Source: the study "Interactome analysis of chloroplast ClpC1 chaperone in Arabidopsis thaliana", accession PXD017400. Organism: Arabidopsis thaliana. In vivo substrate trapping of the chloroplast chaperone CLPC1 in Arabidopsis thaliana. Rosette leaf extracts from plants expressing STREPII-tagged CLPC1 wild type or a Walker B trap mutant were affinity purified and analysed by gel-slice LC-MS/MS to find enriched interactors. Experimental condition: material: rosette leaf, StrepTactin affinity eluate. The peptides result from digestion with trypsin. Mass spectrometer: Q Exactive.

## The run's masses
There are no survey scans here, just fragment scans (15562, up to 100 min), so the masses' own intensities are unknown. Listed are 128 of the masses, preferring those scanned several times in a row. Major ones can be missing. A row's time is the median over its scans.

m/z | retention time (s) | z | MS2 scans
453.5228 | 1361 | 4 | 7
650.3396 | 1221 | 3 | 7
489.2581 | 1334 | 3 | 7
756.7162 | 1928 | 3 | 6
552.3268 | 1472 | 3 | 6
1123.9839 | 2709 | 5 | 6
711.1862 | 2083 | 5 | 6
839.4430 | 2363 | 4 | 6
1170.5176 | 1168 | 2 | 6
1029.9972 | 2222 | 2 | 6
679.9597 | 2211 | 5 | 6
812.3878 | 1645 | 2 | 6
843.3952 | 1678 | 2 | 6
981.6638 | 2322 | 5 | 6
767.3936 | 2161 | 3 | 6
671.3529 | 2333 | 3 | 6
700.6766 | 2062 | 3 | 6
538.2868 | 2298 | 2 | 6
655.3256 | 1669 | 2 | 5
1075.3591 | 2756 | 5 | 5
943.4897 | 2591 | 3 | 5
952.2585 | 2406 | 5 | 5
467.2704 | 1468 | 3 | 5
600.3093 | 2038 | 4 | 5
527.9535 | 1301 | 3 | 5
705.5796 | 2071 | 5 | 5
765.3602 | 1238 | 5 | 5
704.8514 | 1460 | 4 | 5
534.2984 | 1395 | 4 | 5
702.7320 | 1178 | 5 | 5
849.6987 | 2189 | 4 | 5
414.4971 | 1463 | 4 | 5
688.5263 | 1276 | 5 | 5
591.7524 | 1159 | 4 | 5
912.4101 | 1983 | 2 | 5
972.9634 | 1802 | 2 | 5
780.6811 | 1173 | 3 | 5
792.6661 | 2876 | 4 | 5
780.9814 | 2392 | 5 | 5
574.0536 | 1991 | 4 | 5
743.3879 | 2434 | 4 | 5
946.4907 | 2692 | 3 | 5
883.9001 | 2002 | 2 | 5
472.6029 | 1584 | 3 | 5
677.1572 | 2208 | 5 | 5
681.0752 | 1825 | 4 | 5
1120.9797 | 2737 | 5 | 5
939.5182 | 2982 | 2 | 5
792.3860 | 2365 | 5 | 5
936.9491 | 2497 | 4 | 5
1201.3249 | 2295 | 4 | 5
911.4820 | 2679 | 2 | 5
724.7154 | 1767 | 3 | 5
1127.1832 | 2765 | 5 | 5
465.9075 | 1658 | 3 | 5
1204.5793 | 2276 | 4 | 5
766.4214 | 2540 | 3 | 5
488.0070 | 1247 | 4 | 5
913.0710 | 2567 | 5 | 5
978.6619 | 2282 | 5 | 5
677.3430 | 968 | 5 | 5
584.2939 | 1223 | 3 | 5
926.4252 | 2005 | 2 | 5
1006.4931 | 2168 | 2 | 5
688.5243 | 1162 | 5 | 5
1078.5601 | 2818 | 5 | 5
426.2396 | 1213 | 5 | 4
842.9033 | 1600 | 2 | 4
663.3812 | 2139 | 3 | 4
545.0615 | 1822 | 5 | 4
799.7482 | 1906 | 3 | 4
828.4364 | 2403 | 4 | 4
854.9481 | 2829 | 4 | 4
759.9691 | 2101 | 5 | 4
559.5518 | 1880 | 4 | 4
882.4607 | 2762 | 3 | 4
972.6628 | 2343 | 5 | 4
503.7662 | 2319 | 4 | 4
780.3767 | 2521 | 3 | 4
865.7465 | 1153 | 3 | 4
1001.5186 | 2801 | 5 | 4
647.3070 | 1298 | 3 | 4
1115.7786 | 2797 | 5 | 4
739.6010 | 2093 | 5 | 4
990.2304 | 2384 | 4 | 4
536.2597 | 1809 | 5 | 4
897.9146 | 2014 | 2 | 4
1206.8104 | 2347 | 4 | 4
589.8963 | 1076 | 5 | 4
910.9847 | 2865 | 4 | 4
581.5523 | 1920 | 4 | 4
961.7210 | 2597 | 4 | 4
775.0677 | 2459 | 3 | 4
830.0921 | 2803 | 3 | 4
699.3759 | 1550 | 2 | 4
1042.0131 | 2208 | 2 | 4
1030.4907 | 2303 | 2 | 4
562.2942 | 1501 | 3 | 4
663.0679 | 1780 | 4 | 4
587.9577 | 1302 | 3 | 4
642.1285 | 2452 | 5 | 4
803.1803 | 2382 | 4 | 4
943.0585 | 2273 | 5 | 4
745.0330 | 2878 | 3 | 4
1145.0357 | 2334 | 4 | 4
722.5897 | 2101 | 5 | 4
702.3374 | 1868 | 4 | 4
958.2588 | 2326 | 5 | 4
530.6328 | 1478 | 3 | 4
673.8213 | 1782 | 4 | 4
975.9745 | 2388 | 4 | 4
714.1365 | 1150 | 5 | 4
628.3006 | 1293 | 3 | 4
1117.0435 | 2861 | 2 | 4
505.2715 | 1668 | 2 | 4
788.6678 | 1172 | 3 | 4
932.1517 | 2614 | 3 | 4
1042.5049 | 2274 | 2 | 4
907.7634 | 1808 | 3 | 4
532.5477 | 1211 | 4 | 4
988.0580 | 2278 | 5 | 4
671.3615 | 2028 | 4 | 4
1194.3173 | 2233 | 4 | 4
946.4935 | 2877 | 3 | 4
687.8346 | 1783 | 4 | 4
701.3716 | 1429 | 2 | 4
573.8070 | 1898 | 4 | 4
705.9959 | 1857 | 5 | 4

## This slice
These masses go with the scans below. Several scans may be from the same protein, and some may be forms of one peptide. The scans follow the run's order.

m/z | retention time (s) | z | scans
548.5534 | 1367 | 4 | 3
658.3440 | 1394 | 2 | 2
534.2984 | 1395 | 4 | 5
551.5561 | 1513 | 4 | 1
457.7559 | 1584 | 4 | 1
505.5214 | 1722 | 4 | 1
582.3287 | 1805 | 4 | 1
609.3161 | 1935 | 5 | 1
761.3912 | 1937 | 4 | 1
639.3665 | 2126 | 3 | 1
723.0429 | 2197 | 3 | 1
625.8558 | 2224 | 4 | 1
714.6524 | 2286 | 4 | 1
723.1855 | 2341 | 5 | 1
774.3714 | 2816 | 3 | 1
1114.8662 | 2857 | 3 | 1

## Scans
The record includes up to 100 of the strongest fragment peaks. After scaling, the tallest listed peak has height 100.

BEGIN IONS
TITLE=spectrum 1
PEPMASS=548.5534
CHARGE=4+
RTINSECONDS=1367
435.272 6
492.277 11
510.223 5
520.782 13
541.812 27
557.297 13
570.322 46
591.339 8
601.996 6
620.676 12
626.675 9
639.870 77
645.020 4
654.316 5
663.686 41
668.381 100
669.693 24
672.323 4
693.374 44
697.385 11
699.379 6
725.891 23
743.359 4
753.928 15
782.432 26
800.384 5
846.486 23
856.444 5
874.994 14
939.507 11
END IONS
Sequence: LAEEGKLDPVVGRQPQIE(+57.02)R
P(correct): 0.70
Not ruled out: none
Fragment matches: 668.381 = y11++, 570.322 = y9++, 693.374 = y18+++, 782.432 = y13++, 669.693 = y17+++, 846.486 = y14++, 725.891 = y12++, 874.994 = y15++, 520.782 = y8++, 492.277 = y7++, 939.507 = y16++, 626.675 = y16+++, 699.379 = y5, 856.444 = b8

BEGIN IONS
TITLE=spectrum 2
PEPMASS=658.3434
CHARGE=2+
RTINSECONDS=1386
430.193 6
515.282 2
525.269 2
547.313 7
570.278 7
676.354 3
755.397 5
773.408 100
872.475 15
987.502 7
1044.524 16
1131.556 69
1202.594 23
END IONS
Sequence: IASGDVPETIEGK
P(correct): 0.99
Not ruled out: none
Fragment matches: 773.408 = y7, 1131.556 = y11, 1202.594 = y12, 1044.524 = y10, 872.475 = y8, 547.313 = y5, 987.502 = y9, 570.278 = internal PETIE, 755.397 = y7-H2O, 676.354 = y6, 525.269 = b6-H2O

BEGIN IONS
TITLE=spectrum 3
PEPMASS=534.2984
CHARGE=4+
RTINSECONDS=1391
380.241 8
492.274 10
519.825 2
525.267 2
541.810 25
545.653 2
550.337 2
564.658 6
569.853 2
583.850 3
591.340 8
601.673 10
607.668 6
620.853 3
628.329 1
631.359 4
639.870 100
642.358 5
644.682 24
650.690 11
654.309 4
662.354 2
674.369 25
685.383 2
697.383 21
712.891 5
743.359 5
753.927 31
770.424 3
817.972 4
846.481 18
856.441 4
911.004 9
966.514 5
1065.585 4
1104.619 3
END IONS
Sequence: LAEEGKLDPVVGRQPQIER
P(correct): 0.99
Not ruled out: none
Fragment matches: 639.870 = y11++, 753.927 = y13++, 541.810 = y9++, 674.369 = y18+++, 697.383 = y12++, 846.481 = y15++, 650.690 = y17+++, 492.274 = y8++, 911.004 = y16++, 591.340 = y10++, 607.668 = y16+++, 564.658 = y15+++, 966.514 = y8-NH3, 642.358 = y5, 856.441 = b8, 1065.585 = y9-NH3, 631.359 = y11-NH3++, 817.972 = y14++, 770.424 = y6, 545.653 = y14+++, 628.329 = b6

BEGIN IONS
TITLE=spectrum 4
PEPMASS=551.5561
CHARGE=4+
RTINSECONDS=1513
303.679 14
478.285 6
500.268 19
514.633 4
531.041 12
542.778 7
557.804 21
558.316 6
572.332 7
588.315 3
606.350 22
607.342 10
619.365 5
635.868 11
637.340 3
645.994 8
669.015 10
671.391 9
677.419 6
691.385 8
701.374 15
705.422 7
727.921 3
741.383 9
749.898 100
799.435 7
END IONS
Sequence: LRHAQVPEEARELEKELR
P(correct): 0.90
Not ruled out: none
Fragment matches: 749.898 = y12++, 606.350 = b5, 500.268 = y12+++, 701.374 = y11++, 303.679 = b5++, 741.383 = y12-NH3++, 799.435 = y13++, 705.422 = b6, 572.332 = y9++, 478.285 = b4, 677.419 = a6

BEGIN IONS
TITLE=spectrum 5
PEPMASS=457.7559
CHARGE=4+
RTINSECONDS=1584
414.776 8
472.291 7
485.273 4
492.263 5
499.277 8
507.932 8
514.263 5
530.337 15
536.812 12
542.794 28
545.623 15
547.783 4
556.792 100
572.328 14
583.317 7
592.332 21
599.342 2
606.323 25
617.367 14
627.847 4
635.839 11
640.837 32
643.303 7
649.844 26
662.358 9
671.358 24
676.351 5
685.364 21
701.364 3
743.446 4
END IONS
Sequence: DREIELRAEVSAIQAK
P(correct): 0.99
Not ruled out: none
Fragment matches: 556.792 = b9++, 640.837 = b11-H2O++, 649.844 = b11++, 606.323 = b10++, 685.364 = b12++, 530.337 = y5, 617.367 = y6, 536.812 = y10++, 643.303 = b5, 492.263 = b8++, 514.263 = b4, 676.351 = b12-H2O++, 547.783 = b9-H2O++, 599.342 = y6-H2O

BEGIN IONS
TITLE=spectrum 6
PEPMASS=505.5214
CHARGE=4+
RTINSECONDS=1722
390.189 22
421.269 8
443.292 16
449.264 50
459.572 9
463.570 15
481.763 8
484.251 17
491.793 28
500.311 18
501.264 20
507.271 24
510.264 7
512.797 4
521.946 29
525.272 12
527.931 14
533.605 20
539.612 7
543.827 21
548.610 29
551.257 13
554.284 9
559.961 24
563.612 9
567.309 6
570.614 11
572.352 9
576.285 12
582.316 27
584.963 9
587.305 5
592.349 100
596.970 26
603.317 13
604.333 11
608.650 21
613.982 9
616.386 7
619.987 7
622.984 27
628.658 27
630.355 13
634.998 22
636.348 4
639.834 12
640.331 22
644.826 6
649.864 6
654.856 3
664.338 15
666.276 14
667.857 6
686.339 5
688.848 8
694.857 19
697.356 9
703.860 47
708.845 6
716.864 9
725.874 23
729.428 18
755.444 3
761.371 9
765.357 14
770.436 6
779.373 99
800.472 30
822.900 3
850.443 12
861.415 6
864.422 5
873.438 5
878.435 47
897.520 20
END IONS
Sequence: VLENLGADPSNIRTQVIR with an aluminium ion in place of three protons (+23.958 Da); the site is not settled
P(correct): 0.90
Not ruled out: none
Fragment matches: 592.349 = y10++, 521.946 = y14+++, 491.793 = y8-NH3++, 559.961 = y15+++, 725.874 = y13++, 543.827 = y9++, 501.264 = parent-NH3++++, 500.311 = y8++, 484.251 = y13+++, 443.292 = y7++, 697.356 = y12++, 716.864 = y13-H2O++, 688.848 = y12-NH3++, 616.386 = y5, 755.444 = y6-NH3

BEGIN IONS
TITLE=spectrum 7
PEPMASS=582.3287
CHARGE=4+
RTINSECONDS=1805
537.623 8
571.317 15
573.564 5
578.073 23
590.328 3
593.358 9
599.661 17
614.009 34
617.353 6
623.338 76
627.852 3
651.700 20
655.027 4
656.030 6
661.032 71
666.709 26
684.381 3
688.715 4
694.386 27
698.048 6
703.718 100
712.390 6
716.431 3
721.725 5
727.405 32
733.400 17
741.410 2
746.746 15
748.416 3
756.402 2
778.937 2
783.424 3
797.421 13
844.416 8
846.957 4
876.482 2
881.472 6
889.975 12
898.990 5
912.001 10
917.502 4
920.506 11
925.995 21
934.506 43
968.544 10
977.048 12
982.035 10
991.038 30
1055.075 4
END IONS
Against scan 5, the neutral mass is about 498.29 Da heavier. Shared peaks include that scan's y6. Moved by the same mass, divided by the ion's charge: scan 5's b8++ to 741.410 (b13++ here), b11++ to 898.990 (b16++ here), b12++ to 934.506 (b17++ here).
Sequence: AGTLRDREIELRAEVSAIQAK
P(correct): 0.99
Not ruled out: none
Fragment matches: 703.718 = b19+++, 623.338 = b17+++, 661.032 = b18+++, 934.506 = b17++, 727.405 = b20+++, 991.038 = b18++, 578.073 = parent-NH3++++, 925.995 = b17-NH3++, 733.400 = y19+++, 599.661 = b16+++, 797.421 = b14-NH3++, 889.975 = b16-H2O++, 982.035 = b18-H2O++, 593.358 = y11++, 537.623 = b14+++, 617.353 = y6, 881.472 = b8-H2O, 898.990 = b16++, 1055.075 = b19++, 846.957 = b15-NH3++, 627.852 = b11++, 716.431 = y7, 741.410 = b13++, 778.937 = y14++

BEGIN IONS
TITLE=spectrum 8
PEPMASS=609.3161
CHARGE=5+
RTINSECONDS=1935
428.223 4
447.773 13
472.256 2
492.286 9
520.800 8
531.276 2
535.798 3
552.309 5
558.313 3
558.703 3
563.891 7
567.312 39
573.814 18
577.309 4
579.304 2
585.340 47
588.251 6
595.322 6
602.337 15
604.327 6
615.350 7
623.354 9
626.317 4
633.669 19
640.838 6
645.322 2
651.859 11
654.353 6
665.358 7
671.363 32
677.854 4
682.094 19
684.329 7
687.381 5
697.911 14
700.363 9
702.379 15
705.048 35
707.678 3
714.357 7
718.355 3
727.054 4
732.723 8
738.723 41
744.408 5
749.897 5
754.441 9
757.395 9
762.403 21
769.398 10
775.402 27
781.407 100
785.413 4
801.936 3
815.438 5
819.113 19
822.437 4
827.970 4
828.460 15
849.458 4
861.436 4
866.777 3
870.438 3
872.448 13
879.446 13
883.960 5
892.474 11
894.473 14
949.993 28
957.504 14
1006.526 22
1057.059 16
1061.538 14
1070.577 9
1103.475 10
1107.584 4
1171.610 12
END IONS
Sequence: GELQC(+57.02)IGATTLDEYRKHIEKDPALER
P(correct): 0.50
Not ruled out: GELQC(+57.02)IGATTIDEYRKHIEKDPALER, 0.50
Fragment matches, taking the likeliest candidate: 781.407 = y20+++, 585.340 = y5, 738.723 = y18+++, 705.048 = y17+++, 671.363 = y16+++, 949.993 = y15++, 1006.526 = y16++, 762.403 = y19+++, 633.669 = y15+++, 819.113 = y21+++, 1057.059 = y17++, 828.460 = y7, 957.504 = y8, 872.448 = y22+++, 1171.610 = y20++, 892.474 = y14++, 1070.577 = y9, 700.363 = y6, 588.251 = b5, 604.327 = y10++, 595.322 = y14+++, 552.309 = y13+++, 883.960 = y14-NH3++, 827.970 = y13++, 1107.584 = y18++, 577.309 = internal EYRK, 535.798 = y9++

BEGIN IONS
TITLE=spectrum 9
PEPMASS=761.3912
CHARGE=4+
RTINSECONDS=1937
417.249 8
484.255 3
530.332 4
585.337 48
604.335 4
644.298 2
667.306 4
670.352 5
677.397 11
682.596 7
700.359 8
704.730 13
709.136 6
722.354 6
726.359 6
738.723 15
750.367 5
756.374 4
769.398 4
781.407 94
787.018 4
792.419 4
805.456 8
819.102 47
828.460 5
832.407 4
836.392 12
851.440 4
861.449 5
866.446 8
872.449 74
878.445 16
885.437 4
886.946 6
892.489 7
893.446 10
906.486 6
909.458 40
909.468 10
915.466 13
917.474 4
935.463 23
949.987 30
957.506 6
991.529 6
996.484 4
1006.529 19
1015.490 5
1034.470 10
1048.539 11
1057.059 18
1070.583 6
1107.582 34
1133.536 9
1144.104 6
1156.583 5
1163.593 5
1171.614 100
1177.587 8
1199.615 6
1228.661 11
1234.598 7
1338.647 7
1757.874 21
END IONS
Sequence: GELQC(+57.02)IGATTLDEYRKHIEKDPALER
P(correct): 0.50
Not ruled out: GELQC(+57.02)IGATTIDEYRKHIEKDPALER, 0.50
Fragment matches, taking the likeliest candidate: 1171.614 = y20++, 781.407 = y20+++, 872.449 = y22+++, 585.337 = y5, 819.102 = y21+++, 909.458 = b16-H2O++, 1107.582 = y18++, 949.987 = y15++, 1006.529 = y16++, 1057.059 = y17++, 738.723 = y18+++, 1048.539 = y17-NH3++, 700.359 = y6, 417.249 = y3, 892.489 = y14++, 957.506 = y8, 1070.583 = y9, 1163.593 = b20-NH3++, 828.460 = y7, 604.335 = y10++

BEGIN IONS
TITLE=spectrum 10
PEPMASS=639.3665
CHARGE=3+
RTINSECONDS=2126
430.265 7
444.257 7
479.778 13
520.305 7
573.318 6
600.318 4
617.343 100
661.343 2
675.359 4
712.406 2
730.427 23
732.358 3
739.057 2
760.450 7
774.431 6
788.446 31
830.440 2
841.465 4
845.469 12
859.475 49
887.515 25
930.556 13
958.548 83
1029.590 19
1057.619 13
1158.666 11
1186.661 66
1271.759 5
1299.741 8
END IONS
Sequence: IIGRGSGFVAVEIPFTPR
P(correct): 0.90
Not ruled out: none
Fragment matches: 617.343 = y5, 958.548 = b10, 1186.661 = b12, 859.475 = y7, 788.446 = b8, 887.515 = b9, 730.427 = y6, 1029.590 = y9, 1057.619 = b11, 930.556 = a10, 479.778 = b10++, 845.469 = y16++, 1158.666 = a12, 1299.741 = b13, 520.305 = b11-H2O++, 444.257 = b9++, 760.450 = a8, 1271.759 = a13, 600.318 = y5-NH3, 841.465 = y7-H2O, 712.406 = y6-H2O

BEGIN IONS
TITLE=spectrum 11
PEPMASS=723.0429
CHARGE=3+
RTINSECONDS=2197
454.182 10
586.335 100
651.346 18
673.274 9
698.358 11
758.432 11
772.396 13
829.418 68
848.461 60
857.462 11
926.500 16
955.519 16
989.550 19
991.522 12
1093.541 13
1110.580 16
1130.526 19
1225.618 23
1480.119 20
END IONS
Sequence: EGEGVAARVLENLGADPSNIR
P(correct): 0.90
Not ruled out: none
Fragment matches: 586.335 = y5, 829.418 = y8, 848.461 = y16++, 1225.618 = b12, 926.500 = y18++, 772.396 = y7

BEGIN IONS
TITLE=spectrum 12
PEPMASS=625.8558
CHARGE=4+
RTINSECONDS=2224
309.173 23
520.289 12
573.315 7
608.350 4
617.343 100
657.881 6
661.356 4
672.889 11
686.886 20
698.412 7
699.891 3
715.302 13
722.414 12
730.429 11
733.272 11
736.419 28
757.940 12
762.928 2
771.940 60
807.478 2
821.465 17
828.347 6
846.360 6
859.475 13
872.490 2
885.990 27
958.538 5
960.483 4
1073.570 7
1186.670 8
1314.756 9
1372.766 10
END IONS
Against scan 10, the neutral mass is about 584.32 Da heavier. The peaks in common include scan 10's y5, y6 and y7. Shifted by that mass, divided by the ion's charge: that scan's b8 to 1372.766 (b13 here), b9++ to 736.419 (b14++ here), b10++ to 771.940 (b15++ here).
Sequence: VEVEKIIGRGSGFVAVEIPFTPR
P(correct): 0.90
Not ruled out: none
Fragment matches: 617.343 = y5, 771.940 = b15++, 736.419 = b14++, 885.990 = b17++, 309.173 = y5++, 686.886 = b13++, 821.465 = b16++, 859.475 = y7, 520.289 = y4, 730.429 = y6, 1372.766 = b13, 698.412 = b6, 958.538 = y8, 762.928 = b15-H2O++

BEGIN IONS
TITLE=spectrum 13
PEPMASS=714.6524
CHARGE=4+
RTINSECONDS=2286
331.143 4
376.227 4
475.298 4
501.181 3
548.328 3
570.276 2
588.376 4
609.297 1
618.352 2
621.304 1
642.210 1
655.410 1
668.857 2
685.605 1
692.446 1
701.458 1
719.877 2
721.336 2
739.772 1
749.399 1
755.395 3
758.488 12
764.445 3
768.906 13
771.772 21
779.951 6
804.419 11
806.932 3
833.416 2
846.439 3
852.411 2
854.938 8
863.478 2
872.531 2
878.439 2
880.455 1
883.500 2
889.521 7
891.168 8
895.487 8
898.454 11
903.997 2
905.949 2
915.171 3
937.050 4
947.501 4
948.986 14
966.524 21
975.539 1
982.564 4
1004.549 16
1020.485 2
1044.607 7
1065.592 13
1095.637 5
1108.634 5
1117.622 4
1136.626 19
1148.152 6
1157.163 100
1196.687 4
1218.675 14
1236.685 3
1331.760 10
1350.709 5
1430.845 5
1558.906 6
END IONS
Sequence: IASGDVPETIEGKKVITLDMGLLVAGTK
P(correct): 0.99
Not ruled out: none
Fragment matches: 1157.163 = y22++, 771.772 = y22+++, 1004.549 = y10, 1218.675 = y12, 758.488 = y8, 1331.760 = y13, 891.168 = y26+++, 889.521 = y9, 1148.152 = y22-H2O++, 779.951 = y15++, 1558.906 = y15, 1108.634 = y21++, 1430.845 = y14, 588.376 = y6, 1117.622 = y11, 937.050 = y18++, 852.411 = b9-H2O, 872.531 = y17++, 570.276 = internal PETIE, 701.458 = y7, 975.539 = b19-NH3++

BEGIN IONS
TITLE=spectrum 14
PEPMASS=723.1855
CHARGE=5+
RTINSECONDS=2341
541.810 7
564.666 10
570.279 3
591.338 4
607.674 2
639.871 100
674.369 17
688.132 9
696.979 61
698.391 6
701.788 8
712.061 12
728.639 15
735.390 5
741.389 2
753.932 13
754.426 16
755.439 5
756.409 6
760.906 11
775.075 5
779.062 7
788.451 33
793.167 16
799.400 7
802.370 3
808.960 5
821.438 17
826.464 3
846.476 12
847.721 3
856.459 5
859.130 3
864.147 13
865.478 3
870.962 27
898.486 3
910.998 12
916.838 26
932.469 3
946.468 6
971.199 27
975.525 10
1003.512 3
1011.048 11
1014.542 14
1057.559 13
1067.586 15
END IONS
Relative to scan 3, the neutral mass is about 1477.73 Da heavier. Recurring here: scan 3's y10++, y11++, y13++, y15++, y15+++, y16++, y16+++ and y18+++.
Sequence: MPTLEEYGTNLTKLAEEGKLDPVVGRQPQIER
P(correct): 0.90
Not ruled out: none
Fragment matches: 639.871 = y11++, 696.979 = y31^5, 788.451 = y21+++, 971.199 = y26+++, 916.838 = y25+++, 674.369 = y18+++, 1067.586 = y19++, 864.147 = y23+++, 753.932 = y13++, 712.061 = y19+++, 846.476 = y15++, 910.998 = y16++, 1011.048 = y18++, 975.525 = y17++, 564.666 = y15+++, 541.810 = y9++, 808.960 = y14-H2O++, 591.338 = y10++, 570.279 = internal PTLEE, 607.674 = y16+++

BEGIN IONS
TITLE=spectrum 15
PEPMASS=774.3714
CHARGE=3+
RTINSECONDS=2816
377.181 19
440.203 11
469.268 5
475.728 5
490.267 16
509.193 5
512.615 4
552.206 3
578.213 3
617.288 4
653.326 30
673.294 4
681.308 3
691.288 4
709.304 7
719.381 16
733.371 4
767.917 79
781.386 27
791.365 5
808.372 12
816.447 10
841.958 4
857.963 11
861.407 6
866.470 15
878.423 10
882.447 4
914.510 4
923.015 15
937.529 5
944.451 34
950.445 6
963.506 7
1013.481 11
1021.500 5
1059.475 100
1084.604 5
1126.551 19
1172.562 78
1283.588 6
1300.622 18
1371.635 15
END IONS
Sequence: YTDESLVAAAQLS(+27.99)YQYISDR
P(correct): 0.90
Not ruled out: none
Fragment matches: 1059.475 = y8, 1172.562 = y9, 944.451 = y7, 653.326 = y5, 781.386 = y6, 377.181 = y3, 1300.622 = y10, 490.267 = y4, 1371.635 = y11, 808.372 = b7, 709.304 = b6, 861.407 = b8-H2O, 1283.588 = y10-NH3, 950.445 = b9, 1021.500 = b10, 509.193 = b4, 691.288 = b6-H2O, 681.308 = a6, 578.213 = b5-H2O

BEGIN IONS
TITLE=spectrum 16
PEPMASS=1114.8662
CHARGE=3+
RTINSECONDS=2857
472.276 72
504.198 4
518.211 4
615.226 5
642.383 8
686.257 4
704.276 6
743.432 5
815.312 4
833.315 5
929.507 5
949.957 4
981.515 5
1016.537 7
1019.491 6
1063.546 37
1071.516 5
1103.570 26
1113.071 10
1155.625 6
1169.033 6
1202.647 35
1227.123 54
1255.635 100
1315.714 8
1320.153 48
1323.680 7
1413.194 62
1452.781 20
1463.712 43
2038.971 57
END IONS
Sequence: AESETGEEGPMVTESDIQHIVSSWTGIPVEK
P(correct): 0.99
Not ruled out: none
Fragment matches: 1255.635 = y23++, 472.276 = y4, 1413.194 = y26++, 1227.123 = y22++, 1320.153 = y24++, 1463.712 = y27++, 1063.546 = y19++, 1202.647 = y11, 1103.570 = y10, 1452.781 = y13, 1113.071 = y20++, 1315.714 = y12, 642.383 = y6, 1016.537 = y9, 704.276 = b7, 929.507 = y8, 743.432 = y7, 833.315 = b8, 518.211 = b5, 815.312 = b8-H2O, 686.257 = b7-H2O

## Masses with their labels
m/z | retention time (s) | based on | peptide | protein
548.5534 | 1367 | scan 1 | LAEEGKLDPVVGRQPQIE(+57.02)R (uncertain) | CLPC1 (or a close relative), if the peptide is right
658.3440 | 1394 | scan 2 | IASGDVPETIEGK | CLPC1 (or a close relative)
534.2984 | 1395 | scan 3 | LAEEGKLDPVVGRQPQIER | CLPC1 (or a close relative)
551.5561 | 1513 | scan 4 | LRHAQVPEEARELEKELR | CLPC1
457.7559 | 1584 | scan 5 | DREIELRAEVSAIQAK | CLPC1
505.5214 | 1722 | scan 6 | VLENLGADPSNIRTQVIR with an aluminium ion in place of three protons (+23.958 Da) (unlocalised) | CLPC1 (or a close relative)
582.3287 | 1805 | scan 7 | AGTLRDREIELRAEVSAIQAK | CLPC1
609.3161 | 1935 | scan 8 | GELQC(+57.02)IGATTLDEYRKHIEKDPALER (I or L uncertain) | CLPC1 (or a close relative)
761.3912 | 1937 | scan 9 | GELQC(+57.02)IGATTLDEYRKHIEKDPALER (I or L uncertain) | CLPC1 (or a close relative)
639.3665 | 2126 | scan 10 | IIGRGSGFVAVEIPFTPR | CLPC1 (or a close relative)
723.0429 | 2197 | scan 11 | EGEGVAARVLENLGADPSNIR | CLPC1 (or a close relative)
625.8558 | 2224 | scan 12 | VEVEKIIGRGSGFVAVEIPFTPR | CLPC1 (or a close relative)
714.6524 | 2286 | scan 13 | IASGDVPETIEGKKVITLDMGLLVAGTK | CLPC1
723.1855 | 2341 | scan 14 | MPTLEEYGTNLTKLAEEGKLDPVVGRQPQIER | CLPC1 (or a close relative)
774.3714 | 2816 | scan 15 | YTDESLVAAAQLS(+27.99)YQYISDR | CLPC1
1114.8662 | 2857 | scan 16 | AESETGEEGPMVTESDIQHIVSSWTGIPVEK | CLPC1

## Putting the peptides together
- Scans 2, 3, 4, 5, 6, 7, 8, 9, 10, 11, 12, 13, 14, 15 and 16: 14 peptides of Chaperone protein ClpC1, chloroplastic (CLPC1, Q9FI56). These scans cover residues 154-176, 208-233, 254-285, 319-346, 401-426, 460-479, 498-515, 533-553 and 560-590 of its 929 residues. 8 of the peptides could also come from a close relative. Scan 1 may belong here too.